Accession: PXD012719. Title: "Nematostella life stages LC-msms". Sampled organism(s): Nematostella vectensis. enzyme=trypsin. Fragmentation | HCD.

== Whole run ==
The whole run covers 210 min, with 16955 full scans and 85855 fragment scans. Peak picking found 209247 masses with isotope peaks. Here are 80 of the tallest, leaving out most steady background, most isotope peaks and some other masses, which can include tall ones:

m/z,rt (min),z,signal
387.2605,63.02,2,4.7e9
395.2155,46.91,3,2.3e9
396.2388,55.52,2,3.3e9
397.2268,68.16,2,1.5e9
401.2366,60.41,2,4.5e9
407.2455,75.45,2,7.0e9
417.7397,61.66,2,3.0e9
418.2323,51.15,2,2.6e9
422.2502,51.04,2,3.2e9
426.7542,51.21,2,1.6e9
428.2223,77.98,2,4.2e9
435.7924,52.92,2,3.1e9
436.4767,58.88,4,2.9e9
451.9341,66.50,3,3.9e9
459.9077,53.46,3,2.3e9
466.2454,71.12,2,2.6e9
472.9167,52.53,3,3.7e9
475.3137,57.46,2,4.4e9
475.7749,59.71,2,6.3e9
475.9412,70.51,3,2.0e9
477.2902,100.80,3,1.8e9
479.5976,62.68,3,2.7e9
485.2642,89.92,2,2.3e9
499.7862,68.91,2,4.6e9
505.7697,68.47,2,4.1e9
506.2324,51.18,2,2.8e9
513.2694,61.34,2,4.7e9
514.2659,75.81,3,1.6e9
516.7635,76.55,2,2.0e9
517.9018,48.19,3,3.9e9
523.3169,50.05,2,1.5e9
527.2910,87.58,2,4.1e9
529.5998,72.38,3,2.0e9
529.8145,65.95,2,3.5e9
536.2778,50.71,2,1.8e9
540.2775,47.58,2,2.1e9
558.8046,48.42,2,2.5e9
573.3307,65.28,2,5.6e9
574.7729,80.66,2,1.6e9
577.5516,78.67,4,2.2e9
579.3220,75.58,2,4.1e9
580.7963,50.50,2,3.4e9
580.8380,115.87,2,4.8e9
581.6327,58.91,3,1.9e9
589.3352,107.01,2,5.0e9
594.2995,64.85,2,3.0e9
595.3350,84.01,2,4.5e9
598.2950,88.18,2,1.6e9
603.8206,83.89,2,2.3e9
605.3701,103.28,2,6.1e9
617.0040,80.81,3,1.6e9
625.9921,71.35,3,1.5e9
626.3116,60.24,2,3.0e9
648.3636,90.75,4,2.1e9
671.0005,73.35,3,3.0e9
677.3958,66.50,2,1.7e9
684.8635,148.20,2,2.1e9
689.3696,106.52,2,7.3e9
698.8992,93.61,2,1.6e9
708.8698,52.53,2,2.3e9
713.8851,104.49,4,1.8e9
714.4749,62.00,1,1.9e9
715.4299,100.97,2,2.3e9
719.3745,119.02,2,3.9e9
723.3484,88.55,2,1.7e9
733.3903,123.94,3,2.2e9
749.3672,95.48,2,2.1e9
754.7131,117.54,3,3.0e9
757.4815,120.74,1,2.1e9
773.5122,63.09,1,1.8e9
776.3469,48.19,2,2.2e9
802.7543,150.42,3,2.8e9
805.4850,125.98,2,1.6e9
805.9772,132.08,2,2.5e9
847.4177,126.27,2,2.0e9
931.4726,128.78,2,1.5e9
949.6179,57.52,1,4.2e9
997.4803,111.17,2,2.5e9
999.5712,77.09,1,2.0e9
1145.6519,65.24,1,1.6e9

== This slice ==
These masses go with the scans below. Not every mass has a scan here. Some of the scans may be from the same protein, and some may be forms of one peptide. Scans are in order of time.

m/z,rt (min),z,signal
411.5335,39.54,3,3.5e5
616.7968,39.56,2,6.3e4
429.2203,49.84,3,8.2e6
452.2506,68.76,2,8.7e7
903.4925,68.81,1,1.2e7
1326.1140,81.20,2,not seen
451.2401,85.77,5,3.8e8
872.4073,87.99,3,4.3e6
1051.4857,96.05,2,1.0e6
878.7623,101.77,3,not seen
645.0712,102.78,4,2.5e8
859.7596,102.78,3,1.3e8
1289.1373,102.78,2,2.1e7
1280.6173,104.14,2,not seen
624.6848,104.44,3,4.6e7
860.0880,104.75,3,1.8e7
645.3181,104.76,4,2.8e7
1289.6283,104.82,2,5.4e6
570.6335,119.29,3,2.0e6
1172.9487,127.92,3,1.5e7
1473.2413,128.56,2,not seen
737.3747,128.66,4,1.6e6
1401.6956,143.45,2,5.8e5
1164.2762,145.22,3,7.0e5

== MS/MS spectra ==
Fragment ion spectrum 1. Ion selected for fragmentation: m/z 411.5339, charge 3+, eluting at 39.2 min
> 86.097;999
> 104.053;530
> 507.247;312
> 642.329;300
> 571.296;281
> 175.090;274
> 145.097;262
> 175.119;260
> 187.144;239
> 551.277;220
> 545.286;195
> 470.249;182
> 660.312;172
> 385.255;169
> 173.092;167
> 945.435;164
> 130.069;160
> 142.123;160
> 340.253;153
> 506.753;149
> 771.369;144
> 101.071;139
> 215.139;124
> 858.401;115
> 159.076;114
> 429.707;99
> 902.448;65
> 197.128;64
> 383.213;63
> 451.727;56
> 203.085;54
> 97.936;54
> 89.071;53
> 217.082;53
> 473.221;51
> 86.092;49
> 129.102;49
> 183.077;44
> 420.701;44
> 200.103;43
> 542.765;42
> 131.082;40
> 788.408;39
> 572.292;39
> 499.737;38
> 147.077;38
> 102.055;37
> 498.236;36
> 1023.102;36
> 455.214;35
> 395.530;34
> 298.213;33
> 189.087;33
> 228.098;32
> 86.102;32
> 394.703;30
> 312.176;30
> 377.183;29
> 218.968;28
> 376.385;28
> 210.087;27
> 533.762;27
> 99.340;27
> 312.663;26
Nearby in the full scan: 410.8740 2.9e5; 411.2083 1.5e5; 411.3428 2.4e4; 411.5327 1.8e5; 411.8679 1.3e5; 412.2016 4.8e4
Ions assigned: y1 175.119, y3 385.255, y4 545.286, y5 660.312, y6 788.408, y6^2+ 394.703, y7 902.448, y7^2+ 451.727, y9^2+ 551.277, b2 203.085, y8-H2O^2+ 506.753, y8-NH3^2+ 507.247, y9-NH3^2+ 542.765, a2 175.090, internal AQ 200.103, immonium L/I 86.097, immonium Q 101.071, immonium M 104.053
Peptide call: MAQNKDC[+57.0215]PIR (99%)

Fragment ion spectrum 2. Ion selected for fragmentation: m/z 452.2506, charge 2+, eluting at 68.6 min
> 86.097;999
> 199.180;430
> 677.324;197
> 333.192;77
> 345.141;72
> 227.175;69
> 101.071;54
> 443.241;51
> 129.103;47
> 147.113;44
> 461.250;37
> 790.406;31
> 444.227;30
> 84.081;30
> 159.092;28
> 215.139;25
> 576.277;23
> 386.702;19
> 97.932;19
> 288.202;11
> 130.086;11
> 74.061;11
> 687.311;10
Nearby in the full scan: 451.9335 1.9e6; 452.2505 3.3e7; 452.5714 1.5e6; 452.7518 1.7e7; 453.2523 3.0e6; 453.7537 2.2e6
Ions assigned: y1 147.113, y2 333.192, y3 461.250, y4 576.277, y5 677.324, y6 790.406, b2 227.175, y1-H2O 129.103, y1-NH3 130.086, y3-H2O 443.241, y3-NH3 444.227, y6-H2O^2+ 386.702, a2 199.180, internal LT 215.139, internal TDQ 345.141, immonium T 74.061, immonium K-NH3 84.081, immonium L/I 86.097, immonium Q 101.071, immonium W 159.092
Peptide call: LLTDQWK (99%)

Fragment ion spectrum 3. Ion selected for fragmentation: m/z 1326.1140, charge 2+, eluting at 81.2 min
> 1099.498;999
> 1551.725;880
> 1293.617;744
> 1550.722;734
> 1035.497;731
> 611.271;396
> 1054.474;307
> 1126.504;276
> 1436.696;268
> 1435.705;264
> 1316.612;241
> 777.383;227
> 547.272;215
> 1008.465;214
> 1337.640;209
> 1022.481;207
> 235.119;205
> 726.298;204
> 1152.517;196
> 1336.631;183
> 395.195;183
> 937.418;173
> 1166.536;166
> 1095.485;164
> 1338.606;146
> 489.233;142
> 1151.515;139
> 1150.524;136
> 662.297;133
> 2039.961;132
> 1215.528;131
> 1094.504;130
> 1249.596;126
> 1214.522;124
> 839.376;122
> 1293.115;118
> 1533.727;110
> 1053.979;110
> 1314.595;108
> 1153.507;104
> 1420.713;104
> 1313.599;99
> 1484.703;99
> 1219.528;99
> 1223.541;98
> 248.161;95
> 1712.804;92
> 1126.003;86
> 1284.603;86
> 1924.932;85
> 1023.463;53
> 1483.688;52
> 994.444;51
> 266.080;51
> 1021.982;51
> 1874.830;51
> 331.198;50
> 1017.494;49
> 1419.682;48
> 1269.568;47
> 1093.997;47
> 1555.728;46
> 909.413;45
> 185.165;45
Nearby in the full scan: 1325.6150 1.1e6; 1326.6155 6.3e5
Ions assigned: y2 248.161, y3 395.195, y5 611.271, y6 726.298, y7 839.376, y9 1099.498, y10 1214.522, y11 1313.599, y13 1483.688, y16 1712.804, y19^2+ 1053.979, y21^2+ 1126.003, b8 777.383, b9 937.418, b10 994.444, b11 1095.485, b12 1166.536, b13 1223.541, b14 1336.631, b15 1435.705, b16 1550.722, y3-CH4SO 331.198, y5-CH4SO 547.272, y6-CH4SO 662.297, y9-CH4SO 1035.497, y10-CH4SO 1150.524, y11-CH4SO 1249.596, y19-CH4SO^2+ 1021.982, y21-CH4SO^2+ 1093.997, b21-H2O^2+ 1054.474, a2 185.165, parent-CH4SO^2+ 1293.115, parent-NH3^2+ 1316.612, internal PH 235.119, internal DPYL 489.233, y19-CH4SO^2+ iso1 1022.481, y21-CH4SO^2+ iso1 1094.504, y21^2+ iso1 1126.504, y10 iso1 1215.528, parent-CH4SO^2+ iso1 1293.617, y11 iso1 1314.595, b14 iso1 1337.640, b15 iso1 1436.696, y13 iso1 1484.703, b16 iso1 1551.725
Peptide call: LVADGSPHC[+57.0215]GTAGIVDPYLDSEM[+15.9949]TK with an M+2 precursor (99%)

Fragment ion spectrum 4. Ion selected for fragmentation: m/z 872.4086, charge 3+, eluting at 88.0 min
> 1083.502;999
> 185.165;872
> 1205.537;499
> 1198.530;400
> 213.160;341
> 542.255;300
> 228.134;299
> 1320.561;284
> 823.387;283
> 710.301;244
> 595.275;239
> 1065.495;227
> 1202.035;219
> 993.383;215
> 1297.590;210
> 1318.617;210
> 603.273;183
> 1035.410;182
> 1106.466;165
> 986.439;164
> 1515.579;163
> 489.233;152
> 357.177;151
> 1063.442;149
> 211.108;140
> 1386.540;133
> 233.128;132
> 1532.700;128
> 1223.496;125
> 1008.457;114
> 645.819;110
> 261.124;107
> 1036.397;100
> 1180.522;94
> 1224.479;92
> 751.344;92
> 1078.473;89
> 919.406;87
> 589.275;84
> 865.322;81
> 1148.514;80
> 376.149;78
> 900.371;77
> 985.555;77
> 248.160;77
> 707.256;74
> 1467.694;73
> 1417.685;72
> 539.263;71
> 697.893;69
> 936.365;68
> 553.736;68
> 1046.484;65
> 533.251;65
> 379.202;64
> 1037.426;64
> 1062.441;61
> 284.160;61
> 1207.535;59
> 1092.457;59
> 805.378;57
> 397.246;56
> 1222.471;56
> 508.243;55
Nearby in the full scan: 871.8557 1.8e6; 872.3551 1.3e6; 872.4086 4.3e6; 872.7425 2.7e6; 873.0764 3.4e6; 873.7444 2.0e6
Ions assigned: y2 248.160, y3 379.202, y4 508.243, y5 595.275, y6 710.301, y7 823.387, y9 1083.502, y9^2+ 542.255, y10 1198.530, y11 1297.590, y13 1467.694, y23^2+ 1202.035, b2 213.160, b9 919.406, b12 1148.514, b13 1205.537, b13^2+ 603.273, b14 1318.617, b15 1417.685, y7-H2O 805.378, y9-H2O 1065.495, y9-H2O^2+ 533.251, y10-H2O 1180.522, a2 185.165, internal PY-CO 233.128, internal PY 261.124, internal DPY 376.149, internal DPYL 489.233
Peptide call: LVAD[-18.0106]GSPHC[+57.0215]GTAGIVDPYLDSEMTK (55%); LVADGS[-18.0106]PHC[+57.0215]GTAGIVDPYLDSEMTK (25%)

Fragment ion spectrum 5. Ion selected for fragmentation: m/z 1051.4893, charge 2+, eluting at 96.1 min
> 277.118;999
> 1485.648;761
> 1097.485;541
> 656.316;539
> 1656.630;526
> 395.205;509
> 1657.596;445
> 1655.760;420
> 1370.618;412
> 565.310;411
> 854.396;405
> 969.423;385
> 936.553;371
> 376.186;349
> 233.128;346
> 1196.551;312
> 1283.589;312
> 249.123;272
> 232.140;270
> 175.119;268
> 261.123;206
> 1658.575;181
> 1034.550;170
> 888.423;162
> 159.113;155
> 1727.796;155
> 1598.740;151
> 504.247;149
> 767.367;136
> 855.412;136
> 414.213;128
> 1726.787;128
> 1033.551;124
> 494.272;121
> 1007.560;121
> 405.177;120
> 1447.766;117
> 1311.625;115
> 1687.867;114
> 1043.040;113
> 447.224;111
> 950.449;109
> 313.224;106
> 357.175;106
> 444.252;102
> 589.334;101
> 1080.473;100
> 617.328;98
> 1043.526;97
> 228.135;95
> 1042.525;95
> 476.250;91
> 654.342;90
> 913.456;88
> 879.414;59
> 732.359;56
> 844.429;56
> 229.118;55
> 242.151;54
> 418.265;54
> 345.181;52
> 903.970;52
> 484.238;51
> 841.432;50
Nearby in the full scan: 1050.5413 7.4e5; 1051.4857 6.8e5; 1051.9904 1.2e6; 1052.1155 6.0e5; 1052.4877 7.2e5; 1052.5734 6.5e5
Ions assigned: y1 175.119, y2 232.140, y3 395.205, y4 494.272, y5 565.310, y7 767.367, y8 854.396, y9 969.423, y10 1097.485, y11 1196.551, y12 1283.589, y13 1370.618, y14 1485.648, y15 1598.740, y16 1655.760, y17 1726.787, b2 277.118, b3 376.186, b4 447.224, b5 504.247, b6 617.328, b7 732.359, y10-NH3 1080.473, a2 249.123, a5 476.250, a6 589.334, internal VQ 228.135, internal EV 229.118, internal AGI 242.151, internal EVAG 357.175, y17 iso1 1727.796
Peptide call: FEVAGIDSSVQDSSDAVYGR (99%)

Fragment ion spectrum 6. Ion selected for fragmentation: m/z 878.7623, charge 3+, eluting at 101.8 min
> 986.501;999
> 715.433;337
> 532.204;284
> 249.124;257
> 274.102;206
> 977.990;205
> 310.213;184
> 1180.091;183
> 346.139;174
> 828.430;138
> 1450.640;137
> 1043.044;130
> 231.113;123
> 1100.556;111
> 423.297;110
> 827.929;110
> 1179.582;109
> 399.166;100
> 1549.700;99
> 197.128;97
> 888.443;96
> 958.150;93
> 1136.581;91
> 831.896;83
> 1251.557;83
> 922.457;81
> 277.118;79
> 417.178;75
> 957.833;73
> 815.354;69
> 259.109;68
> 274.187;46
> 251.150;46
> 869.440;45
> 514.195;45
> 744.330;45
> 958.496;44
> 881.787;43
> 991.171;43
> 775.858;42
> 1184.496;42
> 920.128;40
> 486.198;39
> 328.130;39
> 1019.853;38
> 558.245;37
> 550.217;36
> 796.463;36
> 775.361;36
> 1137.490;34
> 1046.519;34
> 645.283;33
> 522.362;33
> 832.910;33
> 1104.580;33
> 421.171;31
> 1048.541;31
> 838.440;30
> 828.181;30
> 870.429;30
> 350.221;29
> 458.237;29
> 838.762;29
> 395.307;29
Ions assigned: y4 558.245, y5 744.330, y6 815.354, y9 1137.490, y10 1251.557, y12 1450.640, y13 1549.700, y13^2+ 775.361, y14^2+ 831.896, y15^2+ 888.443, y17^2+ 986.501, y18^2+ 1043.044, y19^2+ 1100.556, y21^2+ 1179.582, b2 277.118, b5 550.217, y17-NH3^2+ 977.990, b2-H2O 259.109, b3-H2O 346.139, b4-H2O 417.178, b5-H2O 532.204, b6-H2O 645.283, a2 249.124, internal PV 197.128, internal SAD 274.102, internal IPV 310.213, internal FSAD 421.171, internal IPVL 423.297, internal PVLIV 522.362, y13^2+ iso1 775.858, y21^2+ iso1 1180.091
Peptide call: EFSADIPVLIVAQNGH[+57.0215]AAWC[+57.0215]NHK (70%)

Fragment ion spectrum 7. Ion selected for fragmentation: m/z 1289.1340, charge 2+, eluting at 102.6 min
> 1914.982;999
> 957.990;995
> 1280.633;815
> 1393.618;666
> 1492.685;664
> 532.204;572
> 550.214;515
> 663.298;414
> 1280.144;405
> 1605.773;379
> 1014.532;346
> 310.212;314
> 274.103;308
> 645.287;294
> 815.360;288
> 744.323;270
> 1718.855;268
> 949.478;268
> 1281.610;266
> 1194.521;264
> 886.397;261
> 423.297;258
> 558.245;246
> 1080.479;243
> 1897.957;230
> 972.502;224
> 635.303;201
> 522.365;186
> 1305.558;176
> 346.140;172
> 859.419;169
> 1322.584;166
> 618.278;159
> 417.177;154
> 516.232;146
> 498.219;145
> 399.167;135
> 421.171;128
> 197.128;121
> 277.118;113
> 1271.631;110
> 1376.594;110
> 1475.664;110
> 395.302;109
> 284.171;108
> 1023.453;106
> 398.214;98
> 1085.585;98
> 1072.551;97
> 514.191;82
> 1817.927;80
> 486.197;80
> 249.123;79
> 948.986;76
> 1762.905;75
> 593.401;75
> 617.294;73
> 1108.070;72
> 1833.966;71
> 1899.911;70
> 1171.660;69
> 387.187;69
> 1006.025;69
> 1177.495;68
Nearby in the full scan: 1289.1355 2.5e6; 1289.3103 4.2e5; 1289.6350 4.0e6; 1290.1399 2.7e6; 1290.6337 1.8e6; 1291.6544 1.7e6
Ions assigned: y2 284.171, y3 398.214, y4 558.245, y5 744.323, y6 815.360, y7 886.397, y8 1023.453, y9 1080.479, y10 1194.521, y11 1322.584, y12 1393.618, y13 1492.685, y14 1605.773, y15 1718.855, y16 1817.927, y17 1914.982, y17^2+ 957.990, y18^2+ 1014.532, b2 277.118, b5 550.214, b6 663.298, b8 859.419, b9 972.502, b10 1085.585, b17 1762.905, y10-NH3 1177.495, y11-NH3 1305.558, y12-NH3 1376.594, y13-NH3 1475.664, y17-NH3 1897.957, y17-NH3^2+ 949.478, y18-NH3^2+ 1006.025, b3-H2O 346.140, b4-H2O 417.177, b5-H2O 532.204, b6-H2O 645.287, a2 249.123, a6 635.303, parent-NH3^2+ 1280.633, internal PV 197.128, internal SAD 274.103, internal IPV 310.212, internal SADI 387.187, internal FSAD 421.171, internal IPVL 423.297, internal PVLIV 522.365, internal PVLIVA 593.401
Peptide call: EFSADIPVLIVAQNGHAAWC[+57.0215]NHK (99%)

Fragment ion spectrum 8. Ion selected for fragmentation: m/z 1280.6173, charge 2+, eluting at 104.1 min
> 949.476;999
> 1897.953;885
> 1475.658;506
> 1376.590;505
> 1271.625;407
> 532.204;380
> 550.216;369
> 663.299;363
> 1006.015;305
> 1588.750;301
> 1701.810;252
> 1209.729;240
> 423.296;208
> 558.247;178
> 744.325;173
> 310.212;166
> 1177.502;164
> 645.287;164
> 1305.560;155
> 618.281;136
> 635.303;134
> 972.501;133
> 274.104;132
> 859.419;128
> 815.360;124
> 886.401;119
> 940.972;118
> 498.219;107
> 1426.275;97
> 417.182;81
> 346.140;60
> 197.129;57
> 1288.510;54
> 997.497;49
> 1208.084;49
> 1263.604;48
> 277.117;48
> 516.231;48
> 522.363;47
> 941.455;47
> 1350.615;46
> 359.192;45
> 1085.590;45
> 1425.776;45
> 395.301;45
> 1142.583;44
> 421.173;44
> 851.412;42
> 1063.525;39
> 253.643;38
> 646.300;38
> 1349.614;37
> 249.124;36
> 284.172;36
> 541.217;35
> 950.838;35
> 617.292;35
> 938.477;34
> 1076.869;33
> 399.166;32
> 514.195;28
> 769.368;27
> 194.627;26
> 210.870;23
Compared with scan 7, this peptide measures about 17.03 Da lighter. The peaks in common include that scan's b8, b9, b10, y2, y4, y5, y6 and y7. Shifted by that mass: scan 7's y10 to 1177.502, y11 to 1305.560, y12 to 1376.590, y13 to 1475.658, y14 to 1588.750.
Ions assigned: y2 284.172, y4 558.247, y5 744.325, y6 815.360, y7 886.401, y10 1177.502, y11 1305.560, y12 1376.590, y13 1475.658, y14 1588.750, y15 1701.810, y15^2+ 851.412, y17 1897.953, y17^2+ 949.476, y18^2+ 1006.015, y19^2+ 1063.525, y21^2+ 1142.583, b2 277.117, b5 550.216, b6 663.299, b8 859.419, b9 972.501, b10 1085.590, y4-NH3 541.217, y11-NH3 1288.510, y17-NH3^2+ 940.972, y18-NH3^2+ 997.497, b3-H2O 346.140, b4-H2O 417.182, b5-H2O 532.204, b6-H2O 645.287, a2 249.124, a6 635.303, parent-H2O^2+ 1271.625, internal PV 197.129, internal SAD 274.104, internal IPV 310.212, internal FSAD 421.173, internal IPVL 423.296, internal PVLIV 522.363
Peptide call: EFSADIPVLIVAQN[-17.0265]GHAAWC[+57.0215]NHK (70%)

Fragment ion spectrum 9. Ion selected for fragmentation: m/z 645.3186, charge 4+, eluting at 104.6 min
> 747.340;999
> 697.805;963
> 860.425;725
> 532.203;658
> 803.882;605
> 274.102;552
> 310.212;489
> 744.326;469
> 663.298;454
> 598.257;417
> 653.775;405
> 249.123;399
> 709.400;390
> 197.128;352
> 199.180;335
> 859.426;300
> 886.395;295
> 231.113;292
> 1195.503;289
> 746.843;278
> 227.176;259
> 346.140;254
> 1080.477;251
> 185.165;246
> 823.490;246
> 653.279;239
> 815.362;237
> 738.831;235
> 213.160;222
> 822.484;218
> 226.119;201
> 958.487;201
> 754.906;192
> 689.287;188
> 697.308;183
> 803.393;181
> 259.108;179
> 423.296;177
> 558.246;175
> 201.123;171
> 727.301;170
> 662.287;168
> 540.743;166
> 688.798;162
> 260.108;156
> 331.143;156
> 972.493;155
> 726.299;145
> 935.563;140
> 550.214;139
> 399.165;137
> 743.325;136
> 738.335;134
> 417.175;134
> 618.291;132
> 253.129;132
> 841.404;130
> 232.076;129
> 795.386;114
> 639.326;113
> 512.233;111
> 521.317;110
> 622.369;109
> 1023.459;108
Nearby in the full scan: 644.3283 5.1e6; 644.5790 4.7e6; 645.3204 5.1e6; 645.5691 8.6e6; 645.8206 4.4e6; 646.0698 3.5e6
Relative to scan 7, the neutral mass is about 0.99 Da heavier. Shared peaks include scan 7's b6, b8, y4, y5, y6, y7, y8 and y9. Shifted by that mass, divided by the ion's charge: that scan's y10 to 1195.503, y17^2+ to 958.487.
Ions assigned: y4 558.246, y5 744.326, y6 815.362, y7 886.395, y8 1023.459, y8^2+ 512.233, y9 1080.477, y9^2+ 540.743, y10 1195.503, y10^2+ 598.257, y11^2+ 662.287, y12^2+ 697.805, y13^2+ 747.340, y14^2+ 803.882, y15^2+ 860.425, y17^2+ 958.487, y17^3+ 639.326, b5 550.214, b6 663.298, b8 859.426, y5-NH3 727.301, y11-NH3^2+ 653.775, y12-NH3^2+ 689.287, y13-NH3^2+ 738.831, b2-H2O 259.108, b3-H2O 346.140, b4-H2O 417.175, b5-H2O 532.203, b8-H2O 841.404, a2 249.123, internal VL-CO 185.165, internal PV 197.128, internal LI-CO 199.180, internal VL 213.160, internal LI 227.176, internal SAD 274.102, internal IPV 310.212, internal IPVL 423.296
Peptide call: EFSADIPVLIVAQN[+0.9840]GHAAWC[+57.0215]NHK (99%)

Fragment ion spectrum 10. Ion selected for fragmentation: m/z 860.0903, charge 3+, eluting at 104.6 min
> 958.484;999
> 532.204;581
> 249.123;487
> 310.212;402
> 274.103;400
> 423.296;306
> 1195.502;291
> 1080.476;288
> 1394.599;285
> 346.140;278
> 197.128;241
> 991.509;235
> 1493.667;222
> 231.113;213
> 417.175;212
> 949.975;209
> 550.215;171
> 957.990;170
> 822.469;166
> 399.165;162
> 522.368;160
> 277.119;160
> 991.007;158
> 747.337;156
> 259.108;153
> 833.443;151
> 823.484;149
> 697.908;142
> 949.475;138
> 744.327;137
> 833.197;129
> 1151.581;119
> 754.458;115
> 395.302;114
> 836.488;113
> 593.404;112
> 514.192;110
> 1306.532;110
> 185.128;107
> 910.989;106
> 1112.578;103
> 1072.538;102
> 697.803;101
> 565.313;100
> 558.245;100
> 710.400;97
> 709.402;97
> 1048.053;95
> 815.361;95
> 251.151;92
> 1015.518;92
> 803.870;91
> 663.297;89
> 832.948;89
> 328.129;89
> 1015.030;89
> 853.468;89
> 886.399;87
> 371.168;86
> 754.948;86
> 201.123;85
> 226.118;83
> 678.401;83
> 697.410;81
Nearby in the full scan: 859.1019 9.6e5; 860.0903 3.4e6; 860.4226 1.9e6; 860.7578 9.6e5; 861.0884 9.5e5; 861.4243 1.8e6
Same neutral mass as scan 9, at another charge and at about the same time. The peaks in common include scan 9's y6, y7, y9, y10, y12^2+, y13^2+, y14^2+ and y17^2+.
Ions assigned: y4 558.245, y5 744.327, y6 815.361, y7 886.399, y9 1080.476, y10 1195.502, y12 1394.599, y12^2+ 697.803, y13 1493.667, y13^2+ 747.337, y14^2+ 803.870, y17^2+ 958.484, y18^2+ 1015.030, y19^2+ 1072.538, y21^2+ 1151.581, b2 277.119, b5 550.215, b6 663.297, y11-NH3 1306.532, y17-NH3^2+ 949.975, b2-H2O 259.108, b3-H2O 346.140, b4-H2O 417.175, b5-H2O 532.204, a2 249.123, internal PV 197.128, internal SAD 274.103, internal IPV 310.212, internal IPVL 423.296, internal PVLIV 522.368, internal PVLIVA 593.404
Peptide call: EFSADIPVLIVAQN[+0.9840]GHAAWC[+57.0215]NHK (99%)

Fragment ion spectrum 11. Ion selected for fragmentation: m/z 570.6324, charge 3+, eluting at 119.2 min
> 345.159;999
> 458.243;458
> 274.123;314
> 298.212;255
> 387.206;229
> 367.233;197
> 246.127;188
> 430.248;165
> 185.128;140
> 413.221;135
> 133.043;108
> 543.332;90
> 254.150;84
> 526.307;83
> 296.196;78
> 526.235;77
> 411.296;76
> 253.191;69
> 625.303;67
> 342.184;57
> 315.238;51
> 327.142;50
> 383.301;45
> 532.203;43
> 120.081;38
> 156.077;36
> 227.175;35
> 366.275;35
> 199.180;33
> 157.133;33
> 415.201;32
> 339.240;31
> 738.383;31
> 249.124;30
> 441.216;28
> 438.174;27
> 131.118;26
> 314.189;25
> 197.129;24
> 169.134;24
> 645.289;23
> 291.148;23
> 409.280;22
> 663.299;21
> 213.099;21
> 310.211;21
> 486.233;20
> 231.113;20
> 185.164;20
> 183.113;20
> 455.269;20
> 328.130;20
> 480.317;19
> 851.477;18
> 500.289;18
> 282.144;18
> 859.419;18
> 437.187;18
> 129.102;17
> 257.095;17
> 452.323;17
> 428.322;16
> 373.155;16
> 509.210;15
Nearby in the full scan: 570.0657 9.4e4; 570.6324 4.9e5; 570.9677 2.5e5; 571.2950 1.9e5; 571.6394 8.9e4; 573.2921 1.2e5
Relative to scan 7, the neutral mass is about 867.38 Da lighter. Shared peaks include scan 7's b6 and b8. Shifted by that mass: that scan's y8 to 156.077 (y1 here), y9 to 213.099 (y2 here), y10 to 327.142 (y3 here), y12 to 526.235 (y5 here), y13 to 625.303 (y6 here).
Ions assigned: y1 156.077, y2 213.099, y3 327.142, y5 526.235, y6 625.303, y7 738.383, y8 851.477, b6 663.299, b8 859.419, y4-H2O 437.187, y4-NH3 438.174, y5-NH3 509.210, b5-H2O 532.203, b6-H2O 645.289, a2 249.124, immonium F 120.081
Peptide call: EFSADIPVLIVAQNGH (90%)

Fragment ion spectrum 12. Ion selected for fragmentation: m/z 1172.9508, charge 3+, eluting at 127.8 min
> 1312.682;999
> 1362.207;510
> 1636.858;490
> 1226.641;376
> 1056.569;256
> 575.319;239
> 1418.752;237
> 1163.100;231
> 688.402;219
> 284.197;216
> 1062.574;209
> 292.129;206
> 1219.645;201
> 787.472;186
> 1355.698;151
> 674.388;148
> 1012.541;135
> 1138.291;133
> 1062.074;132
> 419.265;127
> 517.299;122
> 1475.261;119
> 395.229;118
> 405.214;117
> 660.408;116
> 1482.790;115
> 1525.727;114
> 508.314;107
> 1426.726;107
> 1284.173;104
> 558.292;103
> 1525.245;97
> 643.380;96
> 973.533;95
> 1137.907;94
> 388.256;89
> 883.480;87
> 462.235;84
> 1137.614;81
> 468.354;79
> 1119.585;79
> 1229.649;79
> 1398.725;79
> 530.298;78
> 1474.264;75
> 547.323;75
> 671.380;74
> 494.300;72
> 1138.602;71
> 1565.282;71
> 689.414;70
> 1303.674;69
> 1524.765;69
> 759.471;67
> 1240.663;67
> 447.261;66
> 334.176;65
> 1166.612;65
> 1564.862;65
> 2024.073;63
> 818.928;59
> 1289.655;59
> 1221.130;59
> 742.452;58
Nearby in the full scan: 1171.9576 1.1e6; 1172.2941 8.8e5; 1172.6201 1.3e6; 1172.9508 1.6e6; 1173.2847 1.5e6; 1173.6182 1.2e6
Ions assigned: y4 388.256, y5 517.299, b3 284.197, b4 447.261, b5 575.319, b6 688.402, b7 787.472, b9 973.533, b28^2+ 1565.282, b5-NH3 558.292, b6-NH3 671.380, b26-H2O^2+ 1398.725, a4 419.265, a5 547.323, a6 660.408, a7 759.471
Peptide call: LGLYQLVGEISDVGTTK[+58.0055]PIAEPTEMLWEAGIK (30%)

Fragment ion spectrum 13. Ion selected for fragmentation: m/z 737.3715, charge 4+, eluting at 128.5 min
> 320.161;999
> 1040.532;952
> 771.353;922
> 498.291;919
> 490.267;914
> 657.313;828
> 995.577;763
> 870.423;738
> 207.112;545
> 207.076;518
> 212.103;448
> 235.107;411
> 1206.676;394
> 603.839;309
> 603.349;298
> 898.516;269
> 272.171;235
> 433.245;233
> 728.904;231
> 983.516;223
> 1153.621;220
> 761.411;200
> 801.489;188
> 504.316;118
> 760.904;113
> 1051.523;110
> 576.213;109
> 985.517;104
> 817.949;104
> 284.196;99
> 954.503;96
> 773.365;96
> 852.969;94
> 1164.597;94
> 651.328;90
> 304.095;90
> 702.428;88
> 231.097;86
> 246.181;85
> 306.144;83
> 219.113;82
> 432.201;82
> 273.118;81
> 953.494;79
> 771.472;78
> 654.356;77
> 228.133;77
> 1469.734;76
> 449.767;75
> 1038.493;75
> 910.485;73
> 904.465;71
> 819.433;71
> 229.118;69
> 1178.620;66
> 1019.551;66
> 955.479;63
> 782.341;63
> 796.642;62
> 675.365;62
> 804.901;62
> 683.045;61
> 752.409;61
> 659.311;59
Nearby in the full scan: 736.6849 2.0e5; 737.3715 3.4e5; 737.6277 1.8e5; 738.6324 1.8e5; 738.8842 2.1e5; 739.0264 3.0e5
Ions assigned: y2 246.181, y8 898.516, y8^2+ 449.767, y9 995.577, y9^2+ 498.291, y11 1206.676, y11^2+ 603.839, y12^2+ 654.356, b2 235.107, b3 306.144, y15-NH3^2+ 819.433, a2 207.112
Peptide call: AYASYGFTTVTELAYTPNPPVDEIVVK with an M+1 precursor (90%)

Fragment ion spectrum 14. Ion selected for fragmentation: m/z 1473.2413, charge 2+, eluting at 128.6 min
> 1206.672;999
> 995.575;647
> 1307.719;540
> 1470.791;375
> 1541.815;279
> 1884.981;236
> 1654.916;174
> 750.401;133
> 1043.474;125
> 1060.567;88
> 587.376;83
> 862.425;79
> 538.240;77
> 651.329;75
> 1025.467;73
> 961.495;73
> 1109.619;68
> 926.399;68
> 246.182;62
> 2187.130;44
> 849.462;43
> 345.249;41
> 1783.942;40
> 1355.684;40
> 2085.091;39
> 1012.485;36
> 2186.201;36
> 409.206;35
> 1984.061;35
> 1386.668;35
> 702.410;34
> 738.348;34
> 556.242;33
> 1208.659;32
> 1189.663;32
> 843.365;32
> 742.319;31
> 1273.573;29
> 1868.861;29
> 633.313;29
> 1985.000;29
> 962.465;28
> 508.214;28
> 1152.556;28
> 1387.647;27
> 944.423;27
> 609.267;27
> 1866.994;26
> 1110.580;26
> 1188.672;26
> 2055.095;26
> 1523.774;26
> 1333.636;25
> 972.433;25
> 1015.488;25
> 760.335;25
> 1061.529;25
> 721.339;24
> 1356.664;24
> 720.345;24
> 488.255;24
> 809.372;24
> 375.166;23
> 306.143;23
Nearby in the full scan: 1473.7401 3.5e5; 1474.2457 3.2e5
Ions assigned: y2 246.182, y3 345.249, y5 587.376, y6 702.410, y9 995.575, y10 1109.619, y11 1206.672, y12 1307.719, y13 1470.791, y14 1541.815, y15 1654.916, y16 1783.942, y17 1884.981, y18 1984.061, y19 2085.091, y20 2186.201, b3 306.143, b5 556.242, b7 760.335, y11-H2O 1188.672, y11-NH3 1189.663, y17-H2O 1866.994, b4-H2O 375.166, b5-H2O 538.240, b7-H2O 742.319, b8-H2O 843.365, b9-H2O 944.423, b10-H2O 1043.474, b12-H2O 1273.573, b13-H2O 1386.668, internal PPVD 409.206
Peptide call: AYASYGFTTVTELAYTPNPPVDEIVVK (99%)

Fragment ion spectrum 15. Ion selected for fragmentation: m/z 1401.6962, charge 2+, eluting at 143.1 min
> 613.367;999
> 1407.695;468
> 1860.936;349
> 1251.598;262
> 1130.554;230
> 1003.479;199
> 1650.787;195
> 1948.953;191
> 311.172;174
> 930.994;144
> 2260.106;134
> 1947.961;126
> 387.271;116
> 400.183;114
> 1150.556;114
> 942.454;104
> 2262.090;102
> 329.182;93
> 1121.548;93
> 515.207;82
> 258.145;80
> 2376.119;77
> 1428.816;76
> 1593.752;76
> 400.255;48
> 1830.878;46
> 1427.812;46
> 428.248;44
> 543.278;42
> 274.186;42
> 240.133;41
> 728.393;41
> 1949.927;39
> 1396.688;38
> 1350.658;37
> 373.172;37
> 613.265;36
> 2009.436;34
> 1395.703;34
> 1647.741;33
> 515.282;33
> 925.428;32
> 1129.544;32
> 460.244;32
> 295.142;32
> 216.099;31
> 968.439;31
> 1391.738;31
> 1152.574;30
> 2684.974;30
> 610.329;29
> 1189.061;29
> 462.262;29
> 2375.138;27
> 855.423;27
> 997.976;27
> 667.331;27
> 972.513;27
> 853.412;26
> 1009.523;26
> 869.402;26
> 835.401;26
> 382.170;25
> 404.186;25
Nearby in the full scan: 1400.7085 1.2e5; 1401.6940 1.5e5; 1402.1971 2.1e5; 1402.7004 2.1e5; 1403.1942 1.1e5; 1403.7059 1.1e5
Ions assigned: y2 274.186, y3 387.271, y5 613.367, y6 728.393, y8 1003.479, y9 1150.556, y10 1251.598, y11 1350.658, y12 1407.695, y13 1593.752, y14 1650.787, y16 1860.936, y17 1947.961, y20 2260.106, y20^2+ 1130.554, y21 2375.138, b3 258.145, b4 329.182, b5 428.248, b6 543.278, b9 855.423, b10 942.454, b12 1152.574, b14 1395.703, y20-H2O^2+ 1121.548, b3-H2O 240.133, b4-H2O 311.172, b10-NH3 925.428, a5 400.255, a6 515.282, internal SQ 216.099, internal SAVD 373.172, internal PSQS 400.183, y17 iso1 1948.953
Peptide call: GISAVDPSQSPLGWGVTFGW[+31.9898]DPELVR (90%)

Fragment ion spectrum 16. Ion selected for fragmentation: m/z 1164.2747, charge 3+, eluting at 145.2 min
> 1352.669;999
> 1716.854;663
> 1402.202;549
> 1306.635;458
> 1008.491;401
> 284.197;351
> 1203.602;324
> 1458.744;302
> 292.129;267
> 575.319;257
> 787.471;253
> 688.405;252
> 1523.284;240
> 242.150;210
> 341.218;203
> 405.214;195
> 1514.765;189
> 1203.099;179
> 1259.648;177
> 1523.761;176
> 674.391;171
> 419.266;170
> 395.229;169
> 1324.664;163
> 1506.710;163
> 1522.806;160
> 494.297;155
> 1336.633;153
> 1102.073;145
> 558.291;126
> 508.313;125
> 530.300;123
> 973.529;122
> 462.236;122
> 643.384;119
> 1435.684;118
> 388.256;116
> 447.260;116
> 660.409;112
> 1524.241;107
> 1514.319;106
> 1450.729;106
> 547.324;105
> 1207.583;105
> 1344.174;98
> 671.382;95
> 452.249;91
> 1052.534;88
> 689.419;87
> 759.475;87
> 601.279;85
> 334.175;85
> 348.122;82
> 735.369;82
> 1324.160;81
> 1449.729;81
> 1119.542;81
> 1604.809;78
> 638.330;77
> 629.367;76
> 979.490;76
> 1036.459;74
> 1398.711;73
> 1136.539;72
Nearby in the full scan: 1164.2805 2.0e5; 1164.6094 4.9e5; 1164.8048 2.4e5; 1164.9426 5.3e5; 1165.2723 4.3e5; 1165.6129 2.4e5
Ions assigned: y4 388.256, y6 735.369, y8 979.490, y11 1306.635, y12 1435.684, y13 1506.710, y15 1716.854, y19^2+ 1052.534, y20^2+ 1102.073, y22^2+ 1203.099, y23^2+ 1259.648, y24^2+ 1324.160, y25^2+ 1352.669, y26^2+ 1402.202, y27^2+ 1458.744, b3 284.197, b4 447.260, b5 575.319, b6 688.405, b7 787.471, b9 973.529, y25-NH3^2+ 1344.174, y27-H2O^2+ 1449.729, b5-NH3 558.291, b6-NH3 671.382, a4 419.266, a5 547.324, a6 660.409, a7 759.475, internal QL 242.150, internal YQ 292.129, internal GLY 334.175, internal QLV 341.218, internal LYQ 405.214, internal GLYQ 462.236, y22^2+ iso1 1203.602, y24^2+ iso1 1324.664
Peptide call: LGLYQLVGEISDVGTTKPIAEPTEMLW[+31.9898]EAGIK (85%)

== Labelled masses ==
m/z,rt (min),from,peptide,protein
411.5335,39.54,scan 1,MAQNKDC[+57.0215]PIR,Amidohydrolase 3 domain-containing protein (A7RVE1)
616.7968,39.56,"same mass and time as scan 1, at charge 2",MAQNKDC[+57.0215]PIR,Amidohydrolase 3 domain-containing protein (A7RVE1)
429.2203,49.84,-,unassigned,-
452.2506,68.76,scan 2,LLTDQWK,Amidohydrolase 3 domain-containing protein (A7RVE1)
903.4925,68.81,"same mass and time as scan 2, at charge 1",LLTDQWK,Amidohydrolase 3 domain-containing protein (A7RVE1)
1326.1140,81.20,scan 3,LVADGSPHC[+57.0215]GTAGIVDPYLDSEM[+15.9949]TK with an M+2 precursor,Amidohydrolase 3 domain-containing protein (A7RVE1)
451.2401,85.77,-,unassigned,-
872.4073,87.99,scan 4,LVAD[-18.0106]GSPHC[+57.0215]GTAGIVDPYLDSEMTK (uncertain),"Amidohydrolase 3 domain-containing protein (A7RVE1), if the peptide is right"
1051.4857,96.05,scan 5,FEVAGIDSSVQDSSDAVYGR,Amidohydrolase 3 domain-containing protein (A7RVE1)
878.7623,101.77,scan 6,EFSADIPVLIVAQNGH[+57.0215]AAWC[+57.0215]NHK (uncertain),"Amidohydrolase 3 domain-containing protein (A7RVE1), if the peptide is right"
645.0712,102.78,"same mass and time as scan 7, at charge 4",EFSADIPVLIVAQNGHAAWC[+57.0215]NHK,Amidohydrolase 3 domain-containing protein (A7RVE1)
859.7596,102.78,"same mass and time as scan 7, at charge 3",EFSADIPVLIVAQNGHAAWC[+57.0215]NHK,Amidohydrolase 3 domain-containing protein (A7RVE1)
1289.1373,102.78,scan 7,EFSADIPVLIVAQNGHAAWC[+57.0215]NHK,Amidohydrolase 3 domain-containing protein (A7RVE1)
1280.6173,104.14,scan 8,EFSADIPVLIVAQN[-17.0265]GHAAWC[+57.0215]NHK (uncertain),"Amidohydrolase 3 domain-containing protein (A7RVE1), if the peptide is right"
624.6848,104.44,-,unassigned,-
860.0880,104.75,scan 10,EFSADIPVLIVAQN[+0.9840]GHAAWC[+57.0215]NHK,Amidohydrolase 3 domain-containing protein (A7RVE1)
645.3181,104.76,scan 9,EFSADIPVLIVAQN[+0.9840]GHAAWC[+57.0215]NHK,Amidohydrolase 3 domain-containing protein (A7RVE1)
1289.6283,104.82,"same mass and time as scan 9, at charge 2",EFSADIPVLIVAQN[+0.9840]GHAAWC[+57.0215]NHK,Amidohydrolase 3 domain-containing protein (A7RVE1)
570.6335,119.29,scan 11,EFSADIPVLIVAQNGH,Amidohydrolase 3 domain-containing protein (A7RVE1)
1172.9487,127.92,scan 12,LGLYQLVGEISDVGTTK[+58.0055]PIAEPTEMLWEAGIK (only a guess),"Amidohydrolase 3 domain-containing protein (A7RVE1), if the peptide is right"
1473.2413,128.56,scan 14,AYASYGFTTVTELAYTPNPPVDEIVVK,Amidohydrolase 3 domain-containing protein (A7RVE1)
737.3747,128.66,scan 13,AYASYGFTTVTELAYTPNPPVDEIVVK with an M+1 precursor,Amidohydrolase 3 domain-containing protein (A7RVE1)
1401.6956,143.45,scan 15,GISAVDPSQSPLGWGVTFGW[+31.9898]DPELVR,Amidohydrolase 3 domain-containing protein (A7RVE1)
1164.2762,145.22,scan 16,LGLYQLVGEISDVGTTKPIAEPTEMLW[+31.9898]EAGIK,Amidohydrolase 3 domain-containing protein (A7RVE1)

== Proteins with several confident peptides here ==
- Scans 1, 2, 3, 5, 7, 9, 10, 11, 13, 14, 15 and 16: 9 peptides of Amidohydrolase 3 domain-containing protein (NEMVEDRAFT_v1g202708, A7RVE1). These scans cover residues 104-129, 142-164, 166-185 and 219-319 of its 572 residues. Scans 4, 6, 8 and 12 may belong here too.